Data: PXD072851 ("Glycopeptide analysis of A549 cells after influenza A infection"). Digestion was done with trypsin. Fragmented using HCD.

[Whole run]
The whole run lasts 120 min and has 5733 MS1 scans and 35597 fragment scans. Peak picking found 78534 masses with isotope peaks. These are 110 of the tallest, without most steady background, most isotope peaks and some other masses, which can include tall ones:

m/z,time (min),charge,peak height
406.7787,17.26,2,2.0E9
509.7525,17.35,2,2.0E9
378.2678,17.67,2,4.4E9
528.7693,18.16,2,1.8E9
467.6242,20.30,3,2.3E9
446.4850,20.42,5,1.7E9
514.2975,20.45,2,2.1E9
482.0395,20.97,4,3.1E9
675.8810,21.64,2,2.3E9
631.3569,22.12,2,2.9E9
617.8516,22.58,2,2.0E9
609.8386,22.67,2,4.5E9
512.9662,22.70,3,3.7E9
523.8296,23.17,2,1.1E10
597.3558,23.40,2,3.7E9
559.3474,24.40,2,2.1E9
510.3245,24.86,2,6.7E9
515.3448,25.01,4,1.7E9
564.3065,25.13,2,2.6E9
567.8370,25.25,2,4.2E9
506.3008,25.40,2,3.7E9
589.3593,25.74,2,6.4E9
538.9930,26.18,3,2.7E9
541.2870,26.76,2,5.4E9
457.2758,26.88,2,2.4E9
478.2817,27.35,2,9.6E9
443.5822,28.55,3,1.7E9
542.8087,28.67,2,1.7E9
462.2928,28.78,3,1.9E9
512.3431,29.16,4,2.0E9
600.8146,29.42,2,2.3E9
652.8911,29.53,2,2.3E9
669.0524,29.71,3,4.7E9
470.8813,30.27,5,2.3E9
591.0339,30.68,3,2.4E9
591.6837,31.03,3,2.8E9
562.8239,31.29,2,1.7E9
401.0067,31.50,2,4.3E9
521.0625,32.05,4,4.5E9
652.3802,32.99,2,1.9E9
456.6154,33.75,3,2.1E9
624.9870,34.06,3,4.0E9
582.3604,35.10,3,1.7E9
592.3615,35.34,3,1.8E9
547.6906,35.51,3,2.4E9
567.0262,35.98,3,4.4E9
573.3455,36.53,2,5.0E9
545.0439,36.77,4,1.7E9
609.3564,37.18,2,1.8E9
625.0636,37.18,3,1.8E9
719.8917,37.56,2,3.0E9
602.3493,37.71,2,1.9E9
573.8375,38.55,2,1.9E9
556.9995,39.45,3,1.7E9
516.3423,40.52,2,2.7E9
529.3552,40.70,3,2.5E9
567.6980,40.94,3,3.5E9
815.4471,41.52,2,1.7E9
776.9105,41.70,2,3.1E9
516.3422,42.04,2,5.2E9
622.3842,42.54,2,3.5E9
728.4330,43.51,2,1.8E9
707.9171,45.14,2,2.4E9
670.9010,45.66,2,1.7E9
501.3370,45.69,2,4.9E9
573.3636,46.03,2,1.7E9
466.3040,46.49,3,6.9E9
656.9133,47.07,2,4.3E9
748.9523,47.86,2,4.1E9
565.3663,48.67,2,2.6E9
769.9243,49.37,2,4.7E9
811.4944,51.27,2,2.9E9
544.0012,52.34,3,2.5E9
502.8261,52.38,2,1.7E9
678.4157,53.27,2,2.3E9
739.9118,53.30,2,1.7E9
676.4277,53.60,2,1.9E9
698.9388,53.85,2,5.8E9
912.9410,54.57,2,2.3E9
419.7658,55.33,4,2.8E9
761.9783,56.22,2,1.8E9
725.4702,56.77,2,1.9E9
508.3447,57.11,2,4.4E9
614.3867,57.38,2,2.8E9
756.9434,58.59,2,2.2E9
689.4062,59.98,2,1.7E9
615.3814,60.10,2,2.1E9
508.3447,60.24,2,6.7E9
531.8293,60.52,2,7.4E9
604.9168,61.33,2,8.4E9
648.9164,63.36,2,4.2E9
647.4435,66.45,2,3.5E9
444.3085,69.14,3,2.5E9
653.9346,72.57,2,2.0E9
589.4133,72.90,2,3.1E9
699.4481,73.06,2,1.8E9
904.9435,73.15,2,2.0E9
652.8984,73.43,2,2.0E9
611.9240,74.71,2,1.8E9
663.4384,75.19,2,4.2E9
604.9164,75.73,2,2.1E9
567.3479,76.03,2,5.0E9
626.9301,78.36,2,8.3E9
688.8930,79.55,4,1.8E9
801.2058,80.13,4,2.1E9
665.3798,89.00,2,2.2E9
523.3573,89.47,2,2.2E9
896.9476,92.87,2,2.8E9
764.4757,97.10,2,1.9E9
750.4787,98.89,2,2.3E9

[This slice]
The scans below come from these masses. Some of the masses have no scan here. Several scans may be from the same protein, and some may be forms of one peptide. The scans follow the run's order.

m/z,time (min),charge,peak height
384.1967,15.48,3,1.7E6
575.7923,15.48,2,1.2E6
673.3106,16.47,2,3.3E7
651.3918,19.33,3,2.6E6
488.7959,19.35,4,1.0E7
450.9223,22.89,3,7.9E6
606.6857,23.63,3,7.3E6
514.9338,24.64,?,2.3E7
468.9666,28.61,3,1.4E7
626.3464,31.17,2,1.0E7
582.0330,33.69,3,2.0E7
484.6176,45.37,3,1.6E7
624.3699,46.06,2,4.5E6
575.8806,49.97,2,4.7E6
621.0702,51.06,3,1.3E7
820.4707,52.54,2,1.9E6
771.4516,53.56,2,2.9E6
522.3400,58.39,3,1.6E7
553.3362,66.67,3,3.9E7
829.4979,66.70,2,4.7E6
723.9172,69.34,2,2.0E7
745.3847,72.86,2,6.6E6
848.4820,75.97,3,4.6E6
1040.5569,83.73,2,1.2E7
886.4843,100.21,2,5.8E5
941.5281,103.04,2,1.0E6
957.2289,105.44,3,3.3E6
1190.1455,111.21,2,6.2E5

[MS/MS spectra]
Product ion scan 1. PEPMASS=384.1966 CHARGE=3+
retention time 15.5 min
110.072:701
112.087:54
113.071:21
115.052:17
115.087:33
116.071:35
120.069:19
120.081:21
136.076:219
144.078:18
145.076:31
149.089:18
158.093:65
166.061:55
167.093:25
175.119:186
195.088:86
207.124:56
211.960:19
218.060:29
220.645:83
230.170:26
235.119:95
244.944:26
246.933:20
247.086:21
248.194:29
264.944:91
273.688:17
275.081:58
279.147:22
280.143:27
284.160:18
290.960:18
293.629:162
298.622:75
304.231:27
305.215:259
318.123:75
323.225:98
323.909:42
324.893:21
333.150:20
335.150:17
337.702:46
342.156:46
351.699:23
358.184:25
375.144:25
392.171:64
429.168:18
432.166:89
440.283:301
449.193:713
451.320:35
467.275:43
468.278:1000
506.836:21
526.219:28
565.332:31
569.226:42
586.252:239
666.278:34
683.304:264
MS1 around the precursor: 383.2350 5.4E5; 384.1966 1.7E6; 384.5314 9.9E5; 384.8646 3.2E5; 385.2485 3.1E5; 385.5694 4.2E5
Ranked matches:
1. (+304.21)-YPHGGC(+57.02)R, confident
Source protein: Multiple epidermal growth factor-like domains protein 8 (MEGF8, Q7Z7M0)
Peak assignments: 110.072 [immonium H], 112.087 [immonium R-NH3], 136.076 [immonium Y], 158.093 [y1-NH3], 167.093 [internal HG-CO], 175.119 [y1], 195.088 [internal HG], 207.124 [internal PH-CO], 218.060 [internal GC(+57.02)], 235.119 [internal PH], 275.081 [internal GGC(+57.02)], 293.629 [y5++], 305.215 [whole tag], 318.123 [y2-NH3], 335.150 [y2], 342.156 [y6++], 351.699 [b3++], 375.144 [y3-NH3], 392.171 [y3], 432.166 [y4-NH3], 440.283 [a1], 449.193 [y4], 468.278 [b1], 565.332 [b2], 569.226 [y5-NH3], 586.252 [y5], 666.278 [y6-NH3], 683.304 [y6]

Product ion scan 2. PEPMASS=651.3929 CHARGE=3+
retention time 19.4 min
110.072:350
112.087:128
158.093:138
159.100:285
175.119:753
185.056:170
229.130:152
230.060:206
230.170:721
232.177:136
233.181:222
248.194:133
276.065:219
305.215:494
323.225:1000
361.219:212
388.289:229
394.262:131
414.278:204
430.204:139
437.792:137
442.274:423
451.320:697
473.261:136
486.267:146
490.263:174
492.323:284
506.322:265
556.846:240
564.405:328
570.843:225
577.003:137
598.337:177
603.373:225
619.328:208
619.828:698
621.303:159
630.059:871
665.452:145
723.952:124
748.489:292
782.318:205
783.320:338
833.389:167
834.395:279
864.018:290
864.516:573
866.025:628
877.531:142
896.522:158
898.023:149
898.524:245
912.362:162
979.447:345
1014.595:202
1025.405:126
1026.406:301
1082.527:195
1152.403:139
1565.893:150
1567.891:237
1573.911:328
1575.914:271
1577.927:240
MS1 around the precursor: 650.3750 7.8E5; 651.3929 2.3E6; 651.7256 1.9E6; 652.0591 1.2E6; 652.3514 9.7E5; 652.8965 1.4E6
Ranked matches:
1. (+304.21)-HK(+304.21)HEM(+15.99)TLK(+304.21), confident
Source protein: Cyclic AMP-dependent transcription factor ATF-7 (ATF7, P17544) (or a close relative)
Peak assignments: 110.072 [immonium H], 305.215 [whole tag], 414.278 [a1], 437.792 [b2++], 442.274 [b1], 451.320 [y1], 506.322 [b3++], 564.405 [y2], 570.843 [b4++], 630.059 [prec-CH4SO+++], 665.452 [y3], 748.489 [y4-CH4SO], 877.531 [y5-CH4SO], 1014.595 [y6-CH4SO]

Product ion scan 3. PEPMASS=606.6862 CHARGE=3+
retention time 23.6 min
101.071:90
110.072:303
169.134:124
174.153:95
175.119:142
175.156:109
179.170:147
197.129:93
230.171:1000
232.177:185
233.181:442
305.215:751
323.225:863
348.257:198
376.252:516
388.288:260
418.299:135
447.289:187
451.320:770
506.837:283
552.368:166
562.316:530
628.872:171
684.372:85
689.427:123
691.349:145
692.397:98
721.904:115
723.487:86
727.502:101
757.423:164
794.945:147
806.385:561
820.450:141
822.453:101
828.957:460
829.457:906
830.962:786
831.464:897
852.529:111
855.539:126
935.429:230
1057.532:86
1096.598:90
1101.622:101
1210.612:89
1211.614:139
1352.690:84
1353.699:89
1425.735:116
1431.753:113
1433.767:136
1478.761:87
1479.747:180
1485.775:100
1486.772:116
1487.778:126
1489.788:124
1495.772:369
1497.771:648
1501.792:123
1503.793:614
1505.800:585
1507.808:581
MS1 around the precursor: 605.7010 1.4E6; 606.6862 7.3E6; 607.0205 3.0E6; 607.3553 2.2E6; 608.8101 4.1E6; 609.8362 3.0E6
Ranked matches:
1. (+304.21)-AADEDEK(+304.21)K(+304.21), confident
Source protein: Cyclic AMP-dependent transcription factor ATF-7 (ATF7, P17544)
Peak assignments: 305.215 [whole tag], 348.257 [a1], 376.252 [b1], 447.289 [b2], 451.320 [y1], 506.837 [y3++], 562.316 [b3], 628.872 [y5++], 684.372 [b7++], 721.904 [y7++], 806.385 [b5], 935.429 [b6]

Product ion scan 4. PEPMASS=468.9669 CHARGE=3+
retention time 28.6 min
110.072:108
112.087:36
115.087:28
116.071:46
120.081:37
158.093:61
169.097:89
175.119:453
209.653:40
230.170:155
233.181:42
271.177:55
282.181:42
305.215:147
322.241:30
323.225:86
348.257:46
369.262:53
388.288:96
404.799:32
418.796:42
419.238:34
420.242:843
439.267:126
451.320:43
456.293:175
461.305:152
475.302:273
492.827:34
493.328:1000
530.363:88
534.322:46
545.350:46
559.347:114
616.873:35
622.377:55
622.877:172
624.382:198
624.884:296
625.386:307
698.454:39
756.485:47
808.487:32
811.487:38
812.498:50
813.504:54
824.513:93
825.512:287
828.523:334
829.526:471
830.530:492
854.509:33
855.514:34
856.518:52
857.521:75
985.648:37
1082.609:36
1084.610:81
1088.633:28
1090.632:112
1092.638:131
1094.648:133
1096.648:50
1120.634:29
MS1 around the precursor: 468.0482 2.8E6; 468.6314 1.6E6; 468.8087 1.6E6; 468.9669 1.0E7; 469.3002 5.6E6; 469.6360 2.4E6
Ranked matches:
1. (+304.21)-DPK(+304.21)PAIR, possible
2. (+304.21)-DPK(+304.21)PALR, possible
I/L variants: identical fragment masses.
Source protein: Nondiscriminating glutamyl-tRNA synthetase EARS2, mitochondrial (EARS2, Q5JPH6) (or a close relative)
Peak assignments (best match): 112.087 [immonium R-NH3], 158.093 [y1-NH3], 175.119 [y1], 271.177 [y2-NH3], 282.181 [internal PAI], 305.215 [whole tag], 420.242 [b1], 439.267 [y4-NH3], 456.293 [y4], 475.302 [b3++], 493.328 [y6++], 559.347 [b5++], 698.454 [internal PK(+304.21)PA], 985.648 [y6]

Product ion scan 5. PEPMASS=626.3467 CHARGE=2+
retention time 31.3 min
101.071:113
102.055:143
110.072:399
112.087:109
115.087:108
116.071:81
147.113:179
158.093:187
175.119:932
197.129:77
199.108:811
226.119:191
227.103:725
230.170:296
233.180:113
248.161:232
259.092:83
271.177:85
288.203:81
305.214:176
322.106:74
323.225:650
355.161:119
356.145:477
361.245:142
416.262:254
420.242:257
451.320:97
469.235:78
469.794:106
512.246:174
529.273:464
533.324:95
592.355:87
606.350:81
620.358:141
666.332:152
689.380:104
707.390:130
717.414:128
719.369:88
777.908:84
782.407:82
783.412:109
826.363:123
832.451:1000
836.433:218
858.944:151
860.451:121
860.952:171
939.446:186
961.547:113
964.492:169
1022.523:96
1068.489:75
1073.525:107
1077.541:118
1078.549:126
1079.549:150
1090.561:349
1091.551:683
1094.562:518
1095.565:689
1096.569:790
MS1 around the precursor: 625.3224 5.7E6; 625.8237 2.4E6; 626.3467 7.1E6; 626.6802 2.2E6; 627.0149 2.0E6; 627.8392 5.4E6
Ranked matches:
1. (+304.21)-DLSSEQIR, confident
Source protein: Centrosomal protein of 128 kDa (CEP128, Q6ZU80)
Peak assignments: 101.071 [immonium Q], 102.055 [immonium E], 112.087 [immonium R-NH3], 158.093 [y1-NH3], 175.119 [y1], 271.177 [y2-NH3], 288.203 [y2], 305.214 [whole tag], 416.262 [y3], 420.242 [b1], 533.324 [b2], 620.358 [b3], 689.380 [b4-H2O], 707.390 [b4], 719.369 [y6], 832.451 [y7], 836.433 [b5], 964.492 [b6]

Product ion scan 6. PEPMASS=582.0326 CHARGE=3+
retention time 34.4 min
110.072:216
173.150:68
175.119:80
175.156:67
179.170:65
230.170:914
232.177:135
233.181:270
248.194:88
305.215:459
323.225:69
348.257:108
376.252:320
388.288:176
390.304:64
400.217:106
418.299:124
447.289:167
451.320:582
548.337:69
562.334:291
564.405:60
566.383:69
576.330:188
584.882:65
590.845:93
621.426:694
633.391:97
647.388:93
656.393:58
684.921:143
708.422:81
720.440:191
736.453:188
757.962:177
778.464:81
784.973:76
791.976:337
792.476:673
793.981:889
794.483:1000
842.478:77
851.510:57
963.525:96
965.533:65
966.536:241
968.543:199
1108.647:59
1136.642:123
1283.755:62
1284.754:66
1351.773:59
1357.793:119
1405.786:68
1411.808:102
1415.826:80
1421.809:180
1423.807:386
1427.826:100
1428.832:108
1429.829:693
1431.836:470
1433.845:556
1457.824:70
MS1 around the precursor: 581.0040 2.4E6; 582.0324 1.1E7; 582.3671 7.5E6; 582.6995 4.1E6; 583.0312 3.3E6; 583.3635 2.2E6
Ranked matches:
1. (+304.21)-AAEK(+304.21)DGIK(+304.21), confident
Source protein: Retinol dehydrogenase 10 (RDH10, Q8IZV5)
Peak assignments: 305.215 [whole tag], 348.257 [a1], 376.252 [b1], 447.289 [b2], 451.320 [y1], 548.337 [a3], 562.334 [b5++], 564.405 [y2], 576.330 [b3], 584.882 [y5++], 590.845 [b6++], 621.426 [y3], 633.391 [internal AEK(+304.21)], 647.388 [b7++], 684.921 [y7++], 736.453 [y4]

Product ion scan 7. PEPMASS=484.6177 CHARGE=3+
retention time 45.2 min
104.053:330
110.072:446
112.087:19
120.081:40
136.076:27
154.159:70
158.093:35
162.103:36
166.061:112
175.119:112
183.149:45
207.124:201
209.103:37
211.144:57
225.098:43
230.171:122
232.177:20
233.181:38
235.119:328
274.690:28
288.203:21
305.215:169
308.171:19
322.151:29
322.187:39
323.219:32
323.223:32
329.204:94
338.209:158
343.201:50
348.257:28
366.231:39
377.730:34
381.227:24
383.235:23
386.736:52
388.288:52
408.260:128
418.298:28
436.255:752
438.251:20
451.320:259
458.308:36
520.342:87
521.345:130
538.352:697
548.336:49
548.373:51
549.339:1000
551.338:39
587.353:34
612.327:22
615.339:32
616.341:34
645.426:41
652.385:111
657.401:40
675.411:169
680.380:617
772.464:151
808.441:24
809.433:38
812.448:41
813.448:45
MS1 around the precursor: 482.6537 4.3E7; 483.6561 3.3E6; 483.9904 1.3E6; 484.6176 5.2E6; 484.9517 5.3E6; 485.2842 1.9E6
Ranked matches:
1. (+304.21)-MLMPHSK(+304.21), confident
Source protein: Ribosome biogenesis protein BRX1 homolog (BRIX1, Q8TDN6)
Peak assignments: 104.053 [immonium M], 110.072 [immonium H], 207.124 [internal PH-CO], 225.098 [internal HS], 235.119 [internal PH], 305.215 [whole tag], 322.151 [internal PHS], 329.204 [y3-H2O++], 338.209 [y3++], 377.730 [y4-H2O++], 386.736 [y4++], 408.260 [a1], 436.255 [b1], 451.320 [y1], 520.342 [y2-H2O], 521.345 [a2], 538.352 [y2], 549.339 [b2], 652.385 [a3], 657.401 [y3-H2O], 675.411 [y3], 680.380 [b3], 772.464 [y4]

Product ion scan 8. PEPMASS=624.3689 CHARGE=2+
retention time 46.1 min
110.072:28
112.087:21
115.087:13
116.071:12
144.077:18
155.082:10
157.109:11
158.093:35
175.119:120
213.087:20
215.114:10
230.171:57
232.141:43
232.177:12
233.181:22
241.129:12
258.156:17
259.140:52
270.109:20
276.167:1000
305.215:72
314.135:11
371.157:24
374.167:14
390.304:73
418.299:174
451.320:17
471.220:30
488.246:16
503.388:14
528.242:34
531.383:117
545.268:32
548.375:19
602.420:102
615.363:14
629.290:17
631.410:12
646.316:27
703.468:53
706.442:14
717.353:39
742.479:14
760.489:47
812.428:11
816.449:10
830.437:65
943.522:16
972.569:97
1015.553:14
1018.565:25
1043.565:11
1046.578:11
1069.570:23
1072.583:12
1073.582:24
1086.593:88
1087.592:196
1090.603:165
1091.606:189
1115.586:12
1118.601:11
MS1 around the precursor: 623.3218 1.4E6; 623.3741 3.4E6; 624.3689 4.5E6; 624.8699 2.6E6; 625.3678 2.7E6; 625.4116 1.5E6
Ranked matches:
1. (+304.21)-LLATGPDTR, confident
Source protein: Intermembrane lipid transfer protein VPS13B (VPS13B, Q7Z7G8)
Peak assignments: 112.087 [immonium R-NH3], 155.082 [internal GP], 157.109 [y1-H2O], 158.093 [y1-NH3], 175.119 [y1], 213.087 [internal PD], 258.156 [y2-H2O], 259.140 [y2-NH3], 270.109 [internal GPD], 276.167 [y2], 305.215 [whole tag], 314.135 [internal PDT], 371.157 [internal TGPD], 374.167 [y3-NH3], 390.304 [a1], 418.299 [b1], 471.220 [y4-NH3], 488.246 [y4], 503.388 [a2], 528.242 [y5-NH3], 531.383 [b2], 545.268 [y5], 602.420 [b3], 615.363 [prec-H2O++], 629.290 [y6-NH3], 646.316 [y6], 703.468 [b4], 717.353 [y7], 742.479 [b5-H2O], 760.489 [b5], 812.428 [y8-H2O], 830.437 [y8], 972.569 [b7]

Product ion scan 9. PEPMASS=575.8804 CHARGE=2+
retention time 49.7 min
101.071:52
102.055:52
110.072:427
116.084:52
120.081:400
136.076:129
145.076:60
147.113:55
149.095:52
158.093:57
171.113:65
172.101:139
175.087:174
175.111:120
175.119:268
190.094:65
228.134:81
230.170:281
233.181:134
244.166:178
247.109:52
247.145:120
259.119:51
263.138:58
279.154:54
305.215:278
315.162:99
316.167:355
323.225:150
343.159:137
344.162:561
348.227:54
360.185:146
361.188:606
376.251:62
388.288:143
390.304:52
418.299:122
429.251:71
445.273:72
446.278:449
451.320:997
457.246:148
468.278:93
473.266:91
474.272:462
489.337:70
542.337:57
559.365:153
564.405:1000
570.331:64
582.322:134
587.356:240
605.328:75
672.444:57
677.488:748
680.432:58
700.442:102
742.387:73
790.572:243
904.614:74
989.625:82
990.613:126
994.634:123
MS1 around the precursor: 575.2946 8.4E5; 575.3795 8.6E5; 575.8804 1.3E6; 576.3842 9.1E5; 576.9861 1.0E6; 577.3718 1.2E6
Ranked matches:
1. FVLNLIK(+304.21), possible
2. FVNLLIK(+304.21), unlikely
Two adjacent residues could be the other way round.
Source protein: Ribosome biogenesis protein BRX1 homolog (BRIX1, Q8TDN6), if the peptide is right
Peak assignments (best match): 120.081 [immonium F], 247.145 [b2], 305.215 [whole tag], 446.278 [a4], 451.320 [y1], 457.246 [b4-NH3], 474.272 [b4], 559.365 [a5], 564.405 [y2], 570.331 [b5-NH3], 587.356 [b5], 672.444 [a6], 677.488 [y3], 700.442 [b6], 904.614 [y5]

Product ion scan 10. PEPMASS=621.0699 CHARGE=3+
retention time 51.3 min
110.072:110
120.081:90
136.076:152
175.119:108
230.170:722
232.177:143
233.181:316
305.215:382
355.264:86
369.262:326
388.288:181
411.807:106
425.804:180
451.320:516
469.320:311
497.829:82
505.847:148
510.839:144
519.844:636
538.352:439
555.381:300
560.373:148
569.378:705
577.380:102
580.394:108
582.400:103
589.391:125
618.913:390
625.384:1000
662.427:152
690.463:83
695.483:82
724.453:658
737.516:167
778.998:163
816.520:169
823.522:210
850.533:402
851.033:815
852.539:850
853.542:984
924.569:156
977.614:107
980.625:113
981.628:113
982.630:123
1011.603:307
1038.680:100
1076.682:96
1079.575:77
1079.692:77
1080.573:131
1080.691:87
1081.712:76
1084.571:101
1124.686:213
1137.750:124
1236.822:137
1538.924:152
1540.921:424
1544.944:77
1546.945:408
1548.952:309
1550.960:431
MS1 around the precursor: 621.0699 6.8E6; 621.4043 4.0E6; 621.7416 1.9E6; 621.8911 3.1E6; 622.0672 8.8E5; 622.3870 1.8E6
Ranked matches:
1. (+304.21)-K(+304.21)ISTVVSSK(+304.21), confident
Source protein: Signal recognition particle 14 kDa protein (SRP14, P37108)
Peak assignments: 305.215 [whole tag], 369.262 [b1++], 425.804 [b2++], 451.320 [y1], 469.320 [b3++], 510.839 [b4-H2O++], 519.844 [b4++], 538.352 [y2], 560.373 [b5-H2O++], 569.378 [b5++], 618.913 [b6++], 625.384 [y3], 662.427 [b7++], 724.453 [y4], 737.516 [b1], 823.522 [y5], 924.569 [y6], 1011.603 [y7], 1038.680 [b4], 1124.686 [y8], 1137.750 [b5], 1236.822 [b6]

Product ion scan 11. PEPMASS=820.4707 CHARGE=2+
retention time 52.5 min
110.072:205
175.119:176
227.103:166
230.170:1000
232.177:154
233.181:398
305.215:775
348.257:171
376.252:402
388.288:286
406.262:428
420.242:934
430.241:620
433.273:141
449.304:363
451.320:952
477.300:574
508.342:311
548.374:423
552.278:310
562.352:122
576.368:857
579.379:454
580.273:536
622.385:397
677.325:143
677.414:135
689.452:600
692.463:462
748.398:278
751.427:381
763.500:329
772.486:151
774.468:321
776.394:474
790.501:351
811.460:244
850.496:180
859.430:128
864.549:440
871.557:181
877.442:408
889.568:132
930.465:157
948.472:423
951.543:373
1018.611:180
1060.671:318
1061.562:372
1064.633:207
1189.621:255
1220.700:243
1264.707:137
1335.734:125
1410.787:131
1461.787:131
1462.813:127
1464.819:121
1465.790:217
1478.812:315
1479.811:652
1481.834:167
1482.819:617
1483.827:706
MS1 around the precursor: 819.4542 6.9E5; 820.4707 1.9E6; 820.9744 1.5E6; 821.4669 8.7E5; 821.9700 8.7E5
Ranked matches:
1. (+304.21)-DC(+57.02)PVTALQK(+304.21), confident
Source protein: Cyclic AMP-dependent transcription factor ATF-7 (ATF7, P17544)
Peak assignments: 305.215 [whole tag], 420.242 [b1], 451.320 [y1], 552.278 [a2], 562.352 [y2-NH3], 579.379 [y2], 580.273 [b2], 677.325 [b3], 692.463 [y3], 748.398 [a4], 763.500 [y4], 776.394 [b4], 811.460 [prec-H2O++], 859.430 [b5-H2O], 864.549 [y5], 877.442 [b5], 930.465 [b6-H2O], 948.472 [b6], 1060.671 [y7], 1061.562 [b7], 1189.621 [b8], 1220.700 [y8]

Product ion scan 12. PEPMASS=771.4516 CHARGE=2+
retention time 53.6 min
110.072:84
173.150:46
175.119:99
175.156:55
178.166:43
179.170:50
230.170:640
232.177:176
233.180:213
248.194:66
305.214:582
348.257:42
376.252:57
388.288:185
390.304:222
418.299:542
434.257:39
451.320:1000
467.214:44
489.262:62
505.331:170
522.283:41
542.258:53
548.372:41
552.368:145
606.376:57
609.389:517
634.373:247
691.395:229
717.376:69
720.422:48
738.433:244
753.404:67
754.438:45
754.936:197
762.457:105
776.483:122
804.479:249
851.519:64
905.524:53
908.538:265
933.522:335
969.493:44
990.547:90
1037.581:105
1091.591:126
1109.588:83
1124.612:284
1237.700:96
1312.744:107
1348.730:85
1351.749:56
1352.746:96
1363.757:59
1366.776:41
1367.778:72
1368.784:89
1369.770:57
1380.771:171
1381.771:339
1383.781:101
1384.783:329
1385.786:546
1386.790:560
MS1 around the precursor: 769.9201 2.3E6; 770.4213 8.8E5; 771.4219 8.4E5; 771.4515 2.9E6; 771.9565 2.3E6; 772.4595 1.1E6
Ranked matches:
1. (+304.21)-LSEGLEGTK(+304.21), probable
Source protein: Nondiscriminating glutamyl-tRNA synthetase EARS2, mitochondrial (EARS2, Q5JPH6)
Peak assignments: 305.214 [whole tag], 390.304 [a1], 418.299 [b1], 451.320 [y1], 505.331 [b2], 552.368 [y2], 606.376 [a3], 609.389 [y3], 634.373 [b3], 691.395 [b4], 720.422 [y4-H2O], 738.433 [y4], 762.457 [prec-H2O++], 776.483 [a5], 804.479 [b5], 851.519 [y5], 905.524 [a6], 908.538 [y6], 933.522 [b6], 990.547 [b7], 1037.581 [y7], 1091.591 [b8], 1124.612 [y8]

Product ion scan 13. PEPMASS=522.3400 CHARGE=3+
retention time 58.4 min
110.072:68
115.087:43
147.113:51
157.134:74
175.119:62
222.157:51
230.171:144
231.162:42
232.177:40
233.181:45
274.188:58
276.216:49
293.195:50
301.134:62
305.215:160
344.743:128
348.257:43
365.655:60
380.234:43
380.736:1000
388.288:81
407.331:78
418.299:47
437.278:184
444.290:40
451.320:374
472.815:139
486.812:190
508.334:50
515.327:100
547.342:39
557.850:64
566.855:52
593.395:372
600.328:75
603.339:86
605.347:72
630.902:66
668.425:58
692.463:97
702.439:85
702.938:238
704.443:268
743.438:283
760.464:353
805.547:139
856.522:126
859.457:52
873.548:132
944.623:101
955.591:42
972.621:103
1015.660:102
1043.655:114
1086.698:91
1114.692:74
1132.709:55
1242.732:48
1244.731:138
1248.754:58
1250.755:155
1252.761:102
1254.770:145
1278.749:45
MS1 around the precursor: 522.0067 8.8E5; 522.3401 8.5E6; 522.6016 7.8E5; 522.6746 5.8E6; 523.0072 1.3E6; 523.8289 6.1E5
Ranked matches:
1. (+304.21)-RALDLVAAK(+304.21), confident
Source protein: 26S proteasome non-ATPase regulatory subunit 3 (PSMD3, O43242)
Peak assignments: 231.162 [b1++], 305.215 [whole tag], 380.736 [b4++], 437.278 [b5++], 451.320 [y1], 486.812 [b6++], 515.327 [b2-NH3], 557.850 [b8++], 593.395 [y3], 692.463 [y4], 743.438 [b4-NH3], 760.464 [b4], 805.547 [y5], 856.522 [b5-NH3], 873.548 [b5], 944.623 [a6], 955.591 [b6-NH3], 972.621 [b6], 1015.660 [a7], 1043.655 [b7], 1086.698 [a8], 1114.692 [b8]

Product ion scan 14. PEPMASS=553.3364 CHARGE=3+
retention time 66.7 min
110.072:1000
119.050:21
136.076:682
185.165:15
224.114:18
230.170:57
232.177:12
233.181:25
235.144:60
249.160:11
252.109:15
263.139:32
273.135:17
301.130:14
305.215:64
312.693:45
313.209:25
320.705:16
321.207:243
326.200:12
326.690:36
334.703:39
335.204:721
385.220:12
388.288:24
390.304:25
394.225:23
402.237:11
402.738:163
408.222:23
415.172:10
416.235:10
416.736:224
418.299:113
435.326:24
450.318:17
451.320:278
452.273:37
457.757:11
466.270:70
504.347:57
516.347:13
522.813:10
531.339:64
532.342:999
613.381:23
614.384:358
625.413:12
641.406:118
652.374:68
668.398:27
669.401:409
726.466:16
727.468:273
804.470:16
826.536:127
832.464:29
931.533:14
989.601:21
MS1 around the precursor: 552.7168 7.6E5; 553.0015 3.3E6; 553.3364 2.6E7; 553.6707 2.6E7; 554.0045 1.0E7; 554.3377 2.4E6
Ranked matches:
1. (+304.21)-LNHYVLYK(+304.21), confident
Source protein: 26S proteasome non-ATPase regulatory subunit 3 (PSMD3, O43242)
Peak assignments: 110.072 [immonium H], 136.076 [immonium Y], 224.114 [internal NH-CO], 235.144 [internal YV-CO], 252.109 [internal NH], 263.139 [internal YV], 273.135 [internal HY-CO], 301.130 [internal HY], 305.215 [whole tag], 326.200 [b3-H2O++], 326.690 [b3-NH3++], 335.204 [b3++], 390.304 [a1], 408.222 [b4-NH3++], 415.172 [internal NHY], 416.736 [b4++], 418.299 [b1], 451.320 [y1], 457.757 [b5-NH3++], 466.270 [b5++], 504.347 [a2], 522.813 [b6++], 532.342 [b2], 614.384 [y2], 641.406 [a3], 652.374 [b3-NH3], 669.401 [b3], 727.468 [y3], 804.470 [a4], 826.536 [y4], 832.464 [b4], 931.533 [b5], 989.601 [y5]

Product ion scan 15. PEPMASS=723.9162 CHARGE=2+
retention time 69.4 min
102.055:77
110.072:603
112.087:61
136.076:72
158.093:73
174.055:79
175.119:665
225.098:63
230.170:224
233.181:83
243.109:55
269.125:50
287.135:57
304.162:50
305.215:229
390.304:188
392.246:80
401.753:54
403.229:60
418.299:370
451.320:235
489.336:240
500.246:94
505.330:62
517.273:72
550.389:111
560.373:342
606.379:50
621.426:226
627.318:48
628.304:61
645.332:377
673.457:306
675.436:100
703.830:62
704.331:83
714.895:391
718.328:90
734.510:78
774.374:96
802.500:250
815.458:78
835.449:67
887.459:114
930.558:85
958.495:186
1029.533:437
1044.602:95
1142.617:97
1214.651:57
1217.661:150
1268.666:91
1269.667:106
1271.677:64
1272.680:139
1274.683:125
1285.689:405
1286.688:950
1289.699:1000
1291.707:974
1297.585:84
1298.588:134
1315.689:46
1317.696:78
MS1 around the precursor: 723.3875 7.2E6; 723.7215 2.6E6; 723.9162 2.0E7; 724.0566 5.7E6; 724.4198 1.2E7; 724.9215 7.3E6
Ranked matches:
1. (+304.21)-LAALEQNVER, confident
Source protein: Bromodomain adjacent to zinc finger domain protein 2A (BAZ2A, Q9UIF9)
Peak assignments: 102.055 [immonium E], 112.087 [immonium R-NH3], 158.093 [y1-NH3], 175.119 [y1], 287.135 [y2-NH3], 304.162 [y2], 305.215 [whole tag], 390.304 [a1], 403.229 [y3], 418.299 [b1], 489.336 [b2], 500.246 [y4-NH3], 517.273 [y4], 560.373 [b3], 627.318 [y5-H2O], 628.304 [y5-NH3], 645.332 [y5], 673.457 [b4], 774.374 [y6], 802.500 [b5], 887.459 [y7], 930.558 [b6], 958.495 [y8], 1029.533 [y9], 1044.602 [b7]

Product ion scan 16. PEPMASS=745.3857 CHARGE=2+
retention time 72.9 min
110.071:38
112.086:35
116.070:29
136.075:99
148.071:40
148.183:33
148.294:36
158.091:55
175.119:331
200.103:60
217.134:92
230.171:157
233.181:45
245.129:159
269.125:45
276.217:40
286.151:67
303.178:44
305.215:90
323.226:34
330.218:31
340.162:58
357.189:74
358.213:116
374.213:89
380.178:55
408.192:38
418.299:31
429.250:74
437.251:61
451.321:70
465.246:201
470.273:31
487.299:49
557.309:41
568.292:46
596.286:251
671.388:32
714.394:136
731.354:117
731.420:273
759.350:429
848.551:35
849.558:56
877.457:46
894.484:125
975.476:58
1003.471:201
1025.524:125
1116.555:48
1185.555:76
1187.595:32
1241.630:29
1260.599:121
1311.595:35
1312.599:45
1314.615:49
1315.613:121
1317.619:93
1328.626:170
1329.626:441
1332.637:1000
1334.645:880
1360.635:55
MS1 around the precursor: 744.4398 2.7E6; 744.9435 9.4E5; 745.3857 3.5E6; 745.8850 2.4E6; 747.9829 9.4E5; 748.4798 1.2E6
Ranked matches:
1. (+304.21)-C(+57.02)MYPFIAQR, confident
Source protein: Retinol dehydrogenase 10 (RDH10, Q8IZV5)
Peak assignments: 112.086 [immonium R-NH3], 136.075 [immonium Y], 158.091 [y1-NH3], 175.119 [y1], 286.151 [y2-NH3], 303.178 [y2], 305.215 [whole tag], 357.189 [y3-NH3], 358.213 [internal PFI], 374.213 [y3], 408.192 [internal YPF], 429.250 [internal PFIA], 437.251 [a1], 465.246 [b1], 470.273 [y4-NH3], 487.299 [y4], 557.309 [internal PFIAQ], 568.292 [a2], 596.286 [b2], 714.394 [y6-NH3], 731.354 [a3], 731.420 [y6], 759.350 [b3], 877.457 [y7-NH3], 894.484 [y7], 975.476 [a5], 1003.471 [b5], 1025.524 [y8], 1116.555 [b6], 1187.595 [b7]

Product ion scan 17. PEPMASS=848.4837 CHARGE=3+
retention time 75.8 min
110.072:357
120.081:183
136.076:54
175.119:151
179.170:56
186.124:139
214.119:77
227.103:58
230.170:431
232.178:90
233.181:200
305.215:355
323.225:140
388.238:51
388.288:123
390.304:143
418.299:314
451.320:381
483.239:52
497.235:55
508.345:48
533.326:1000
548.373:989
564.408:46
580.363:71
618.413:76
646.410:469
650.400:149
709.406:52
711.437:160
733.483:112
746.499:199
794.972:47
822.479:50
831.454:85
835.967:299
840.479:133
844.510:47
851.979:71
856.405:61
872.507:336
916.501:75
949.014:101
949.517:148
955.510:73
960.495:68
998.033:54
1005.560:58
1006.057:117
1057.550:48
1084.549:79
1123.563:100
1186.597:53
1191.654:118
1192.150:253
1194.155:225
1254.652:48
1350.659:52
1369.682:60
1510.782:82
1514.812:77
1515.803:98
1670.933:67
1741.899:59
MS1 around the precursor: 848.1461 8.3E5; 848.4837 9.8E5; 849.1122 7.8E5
Ranked matches:
1. (+304.21)-LDLPEPGK(+304.21)EDEYPK(+304.21) with an M+1 precursor, confident
Source protein: USP6 N-terminal-like protein (USP6NL, Q92738)
Peak assignments: 136.076 [immonium Y], 227.103 [internal PE], 305.215 [whole tag], 390.304 [a1], 418.299 [b1], 451.320 [y1], 533.326 [b2], 548.373 [y2], 618.413 [a3], 646.410 [b3], 711.437 [y3], 831.454 [internal PGK(+304.21)ED], 835.967 [y9++], 840.479 [y4], 844.510 [a5], 851.979 [b10++], 872.507 [b5], 916.501 [b11++], 949.014 [y11++], 949.517 [y11++ isotope], 955.510 [y5], 960.495 [internal PGK(+304.21)EDE], 998.033 [b12++], 1005.560 [y12++], 1006.057 [y12++ isotope], 1084.549 [y6], 1670.933 [y9]

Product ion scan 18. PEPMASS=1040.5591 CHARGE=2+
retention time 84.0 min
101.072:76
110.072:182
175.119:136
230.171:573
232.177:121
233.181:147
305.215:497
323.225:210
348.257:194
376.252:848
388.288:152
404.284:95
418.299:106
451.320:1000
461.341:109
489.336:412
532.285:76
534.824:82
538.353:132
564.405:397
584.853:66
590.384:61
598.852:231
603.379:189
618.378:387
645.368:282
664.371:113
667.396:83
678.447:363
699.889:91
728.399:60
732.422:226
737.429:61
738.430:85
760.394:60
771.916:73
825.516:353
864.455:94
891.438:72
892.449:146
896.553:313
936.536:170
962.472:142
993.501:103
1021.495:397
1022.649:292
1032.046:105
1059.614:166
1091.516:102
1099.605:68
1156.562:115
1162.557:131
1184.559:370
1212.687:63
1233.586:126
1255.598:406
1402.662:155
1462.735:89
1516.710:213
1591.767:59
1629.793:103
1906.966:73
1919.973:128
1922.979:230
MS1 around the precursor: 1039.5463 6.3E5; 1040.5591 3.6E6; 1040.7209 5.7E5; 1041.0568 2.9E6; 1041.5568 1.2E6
Ranked matches:
1. (+304.21)-AIENC(+57.02)EYAFNLK(+304.21), confident
Source protein: Mothers against decapentaplegic homolog 2 (SMAD2, Q15796)
Peak assignments: 305.215 [whole tag], 348.257 [a1], 376.252 [b1], 451.320 [y1], 461.341 [a2], 489.336 [b2], 564.405 [y2], 590.384 [a3], 618.378 [b3], 678.447 [y3], 732.422 [b4], 825.516 [y4], 864.455 [a5], 892.449 [b5], 896.553 [y5], 993.501 [a6], 1021.495 [b6], 1032.046 [prec-NH3++], 1059.614 [y6], 1156.562 [a7], 1184.559 [b7], 1255.598 [b8], 1402.662 [b9], 1462.735 [y9], 1516.710 [b10], 1591.767 [y10], 1629.793 [b11]

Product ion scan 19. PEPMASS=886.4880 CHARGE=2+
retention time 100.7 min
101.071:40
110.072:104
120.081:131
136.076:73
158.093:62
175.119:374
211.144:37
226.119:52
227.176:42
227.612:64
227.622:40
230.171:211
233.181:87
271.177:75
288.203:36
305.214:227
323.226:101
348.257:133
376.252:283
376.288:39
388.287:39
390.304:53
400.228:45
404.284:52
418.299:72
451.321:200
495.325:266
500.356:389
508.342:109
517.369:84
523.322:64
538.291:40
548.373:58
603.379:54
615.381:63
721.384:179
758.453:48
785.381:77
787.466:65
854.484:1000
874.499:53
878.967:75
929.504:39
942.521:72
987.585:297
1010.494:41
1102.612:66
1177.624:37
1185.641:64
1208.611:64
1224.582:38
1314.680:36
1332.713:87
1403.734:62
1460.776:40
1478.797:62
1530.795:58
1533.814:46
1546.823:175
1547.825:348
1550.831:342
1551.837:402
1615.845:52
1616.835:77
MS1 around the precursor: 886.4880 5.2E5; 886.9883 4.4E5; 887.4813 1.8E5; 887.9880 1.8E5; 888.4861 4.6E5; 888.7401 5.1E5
Ranked matches:
1. (+304.21)-AFM(+15.99)DISATDLVLR, confident
Source protein: Intermembrane lipid transfer protein VPS13B (VPS13B, Q7Z7G8)
Peak assignments: 120.081 [immonium F], 158.093 [y1-NH3], 175.119 [y1], 271.177 [y2-NH3], 288.203 [y2], 305.214 [whole tag], 348.257 [a1], 376.252 [b1], 495.325 [a2], 500.356 [y4], 523.322 [b2], 615.381 [y5], 721.384 [b4-CH4SO], 785.381 [b4], 787.466 [y7], 854.484 [prec-CH4SO++], 874.499 [y8], 987.585 [y9], 1102.612 [y10], 1185.641 [y11-CH4SO], 1208.611 [b9-CH4SO], 1332.713 [y12-CH4SO]

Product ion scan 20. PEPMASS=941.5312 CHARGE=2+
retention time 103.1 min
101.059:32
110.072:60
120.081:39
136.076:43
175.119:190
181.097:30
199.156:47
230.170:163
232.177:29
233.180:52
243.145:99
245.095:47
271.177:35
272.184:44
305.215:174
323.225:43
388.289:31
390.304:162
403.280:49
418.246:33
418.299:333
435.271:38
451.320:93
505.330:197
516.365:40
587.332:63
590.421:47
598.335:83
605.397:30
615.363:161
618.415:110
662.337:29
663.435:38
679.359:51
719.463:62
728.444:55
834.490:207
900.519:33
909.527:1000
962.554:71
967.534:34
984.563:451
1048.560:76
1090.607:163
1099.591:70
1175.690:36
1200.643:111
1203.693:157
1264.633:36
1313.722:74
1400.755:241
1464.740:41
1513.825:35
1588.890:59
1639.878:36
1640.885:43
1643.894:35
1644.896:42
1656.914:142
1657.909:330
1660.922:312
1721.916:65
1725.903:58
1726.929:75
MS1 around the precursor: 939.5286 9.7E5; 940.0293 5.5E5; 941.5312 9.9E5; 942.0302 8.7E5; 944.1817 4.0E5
Ranked matches:
1. (+304.21)-LSITDQQLPM(+15.99)FIR, probable
Source protein: Intermembrane lipid transfer protein VPS13B (VPS13B, Q7Z7G8)
Peak assignments: 120.081 [immonium F], 175.119 [y1], 271.177 [y2-NH3], 305.215 [whole tag], 390.304 [a1], 418.246 [y3-NH3], 418.299 [b1], 435.271 [y3], 505.330 [b2], 590.421 [a3], 615.363 [y5-CH4SO], 618.415 [b3], 662.337 [y5-NH3], 679.359 [y5], 719.463 [b4], 728.444 [y6-CH4SO], 834.490 [b5], 909.527 [prec-CH4SO++], 962.554 [b6], 984.563 [y8-CH4SO], 1048.560 [y8], 1090.607 [b7], 1099.591 [y9-CH4SO], 1175.690 [a8], 1200.643 [y10-CH4SO], 1203.693 [b8], 1264.633 [y10], 1313.722 [y11-CH4SO], 1400.755 [y12-CH4SO], 1464.740 [y12]

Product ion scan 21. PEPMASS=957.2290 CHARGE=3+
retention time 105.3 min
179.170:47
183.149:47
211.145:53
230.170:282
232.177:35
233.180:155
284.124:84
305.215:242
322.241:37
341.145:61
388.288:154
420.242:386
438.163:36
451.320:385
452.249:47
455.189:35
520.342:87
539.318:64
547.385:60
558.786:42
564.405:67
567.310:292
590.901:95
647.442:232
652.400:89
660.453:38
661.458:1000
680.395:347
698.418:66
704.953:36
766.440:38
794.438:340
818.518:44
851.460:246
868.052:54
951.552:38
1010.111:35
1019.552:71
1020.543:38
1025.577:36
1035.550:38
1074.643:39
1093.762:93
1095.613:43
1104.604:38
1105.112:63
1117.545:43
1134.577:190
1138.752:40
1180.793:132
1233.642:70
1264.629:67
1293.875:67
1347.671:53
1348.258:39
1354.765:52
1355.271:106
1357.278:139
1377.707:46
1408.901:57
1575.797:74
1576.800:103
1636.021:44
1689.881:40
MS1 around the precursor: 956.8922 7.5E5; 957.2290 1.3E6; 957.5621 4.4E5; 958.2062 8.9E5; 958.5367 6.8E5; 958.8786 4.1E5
Ranked matches:
1. (+304.21)-DFLNGPADVNLDISK(+304.21)PLK(+304.21) with an M+1 precursor, confident
Source protein: Intermembrane lipid transfer protein VPS13B (VPS13B, Q7Z7G8)
Peak assignments: 183.149 [internal PL-CO], 211.145 [internal PL], 284.124 [internal PAD], 305.215 [whole tag], 341.145 [internal GPAD], 420.242 [b1], 451.320 [y1], 520.342 [internal SK(+304.21)], 539.318 [a2], 547.385 [y4++], 564.405 [y2], 567.310 [b2], 590.901 [y5++], 647.442 [y6++], 652.400 [a3], 661.458 [y3], 680.395 [b3], 704.953 [y7++], 766.440 [a4], 794.438 [b4], 818.518 [y9++], 851.460 [b5], 868.052 [y10++], 1019.552 [b7], 1093.762 [y4], 1095.613 [b15-H2O++], 1104.604 [b15++], 1105.112 [b15++ isotope], 1117.545 [b8-NH3], 1134.577 [b8], 1180.793 [y5], 1233.642 [b9], 1293.875 [y6], 1408.901 [y7], 1575.797 [b12], 1576.800 [b12 isotope], 1636.021 [y9]

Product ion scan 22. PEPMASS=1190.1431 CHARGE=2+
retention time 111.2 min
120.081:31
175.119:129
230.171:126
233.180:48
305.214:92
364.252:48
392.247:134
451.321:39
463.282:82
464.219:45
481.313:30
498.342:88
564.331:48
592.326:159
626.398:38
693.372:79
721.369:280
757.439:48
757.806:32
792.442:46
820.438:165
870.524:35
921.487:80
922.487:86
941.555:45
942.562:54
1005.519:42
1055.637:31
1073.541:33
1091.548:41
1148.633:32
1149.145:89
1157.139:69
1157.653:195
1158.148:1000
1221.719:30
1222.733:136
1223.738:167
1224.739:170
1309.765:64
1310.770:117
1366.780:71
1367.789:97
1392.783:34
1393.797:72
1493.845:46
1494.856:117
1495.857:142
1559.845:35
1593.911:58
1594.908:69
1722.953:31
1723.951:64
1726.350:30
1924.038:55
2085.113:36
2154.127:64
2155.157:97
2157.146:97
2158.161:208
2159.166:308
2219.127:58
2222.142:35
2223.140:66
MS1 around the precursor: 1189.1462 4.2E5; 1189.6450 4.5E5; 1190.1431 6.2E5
Ranked matches:
1. (+304.21)-SAEEVTM(+15.99)SPAIAIMQPILR with an M+2 precursor, confident
Source protein: Inositol 1,4,5-trisphosphate-gated calcium channel ITPR2 (ITPR2, Q14571)
Peak assignments: 175.119 [y1], 305.214 [whole tag], 364.252 [a1], 392.247 [b1], 463.282 [b2], 481.313 [y4-NH3], 498.342 [y4], 564.331 [a3], 592.326 [b3], 626.398 [y5], 693.372 [a4], 721.369 [b4], 757.439 [y6], 792.442 [a5], 820.438 [b5], 870.524 [y7], 921.487 [b6], 922.487 [b6 isotope], 941.555 [y8], 942.562 [y8 isotope], 1091.548 [b8-CH4SO], 1157.139 [prec-CH4SO++], 1222.733 [y11], 1223.738 [y11 isotope], 1224.739 [y11 2nd isotope], 1309.765 [y12], 1310.770 [y12 isotope], 1493.845 [y14-CH4SO], 1494.856 [y14-CH4SO isotope], 1495.857 [y14-CH4SO 2nd isotope]

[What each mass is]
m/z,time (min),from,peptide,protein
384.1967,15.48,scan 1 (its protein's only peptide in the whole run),(+304.21)-YPHGGC(+57.02)R,MEGF8 (rests on one peptide)
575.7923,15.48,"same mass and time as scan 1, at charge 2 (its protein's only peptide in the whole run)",(+304.21)-YPHGGC(+57.02)R,MEGF8 (rests on one peptide)
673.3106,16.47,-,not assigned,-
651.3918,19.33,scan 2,(+304.21)-HK(+304.21)HEM(+15.99)TLK(+304.21),ATF7 (or a close relative)
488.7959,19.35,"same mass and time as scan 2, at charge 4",(+304.21)-HK(+304.21)HEM(+15.99)TLK(+304.21),ATF7 (or a close relative)
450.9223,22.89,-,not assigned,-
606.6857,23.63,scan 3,(+304.21)-AADEDEK(+304.21)K(+304.21),ATF7
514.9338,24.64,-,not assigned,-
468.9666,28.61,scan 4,(+304.21)-DPK(+304.21)PAIR (I or L uncertain),EARS2 (or a close relative)
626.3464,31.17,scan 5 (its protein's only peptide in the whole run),(+304.21)-DLSSEQIR,CEP128 (rests on one peptide)
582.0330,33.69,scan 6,(+304.21)-AAEK(+304.21)DGIK(+304.21),RDH10
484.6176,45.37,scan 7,(+304.21)-MLMPHSK(+304.21),BRIX1
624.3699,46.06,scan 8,(+304.21)-LLATGPDTR,VPS13B
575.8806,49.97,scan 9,FVLNLIK(+304.21) (uncertain),"BRIX1, if the peptide is right"
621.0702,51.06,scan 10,(+304.21)-K(+304.21)ISTVVSSK(+304.21),SRP14
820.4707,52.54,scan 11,(+304.21)-DC(+57.02)PVTALQK(+304.21),ATF7
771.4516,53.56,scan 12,(+304.21)-LSEGLEGTK(+304.21),EARS2
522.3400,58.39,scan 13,(+304.21)-RALDLVAAK(+304.21),PSMD3
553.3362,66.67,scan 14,(+304.21)-LNHYVLYK(+304.21),PSMD3
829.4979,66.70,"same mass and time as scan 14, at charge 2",(+304.21)-LNHYVLYK(+304.21),PSMD3
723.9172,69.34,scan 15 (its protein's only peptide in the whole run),(+304.21)-LAALEQNVER,BAZ2A (rests on one peptide)
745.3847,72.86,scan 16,(+304.21)-C(+57.02)MYPFIAQR,RDH10
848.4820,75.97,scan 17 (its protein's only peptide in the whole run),(+304.21)-LDLPEPGK(+304.21)EDEYPK(+304.21) with an M+1 precursor,USP6NL (rests on one peptide)
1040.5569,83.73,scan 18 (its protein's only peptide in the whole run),(+304.21)-AIENC(+57.02)EYAFNLK(+304.21),SMAD2 (rests on one peptide)
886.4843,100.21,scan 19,(+304.21)-AFM(+15.99)DISATDLVLR,VPS13B
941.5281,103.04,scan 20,(+304.21)-LSITDQQLPM(+15.99)FIR,VPS13B
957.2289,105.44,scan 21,(+304.21)-DFLNGPADVNLDISK(+304.21)PLK(+304.21) with an M+1 precursor,VPS13B
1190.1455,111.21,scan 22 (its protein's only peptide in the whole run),(+304.21)-SAEEVTM(+15.99)SPAIAIMQPILR with an M+2 precursor,ITPR2 (rests on one peptide)

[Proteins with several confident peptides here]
- Scans 2, 3 and 11: 3 peptides of Cyclic AMP-dependent transcription factor ATF-7 (ATF7, P17544). These scans cover residues 29-36, 81-88 and 397-405 of its 483 residues. 1 of the peptides could also come from a close relative.
- Scans 4 and 12: 2 peptides of Nondiscriminating glutamyl-tRNA synthetase EARS2, mitochondrial (EARS2, Q5JPH6). These scans cover residues 182-188 and 472-480 of its 523 residues. 1 of the peptides could also come from a close relative.
- Scans 6 and 16: 2 peptides of Retinol dehydrogenase 10 (RDH10, Q8IZV5). These scans cover residues 230-237 and 320-328 of its 341 residues.
- Scans 8, 19, 20 and 21: 4 peptides of Intermembrane lipid transfer protein VPS13B (VPS13B, Q7Z7G8). These scans cover residues 188-200, 264-276, 1192-1200 and 2035-2052 of its 4022 residues.
- Scans 13 and 14: 2 peptides of 26S proteasome non-ATPase regulatory subunit 3 (PSMD3, O43242). These scans cover residues 108-115 and 201-209 of its 534 residues.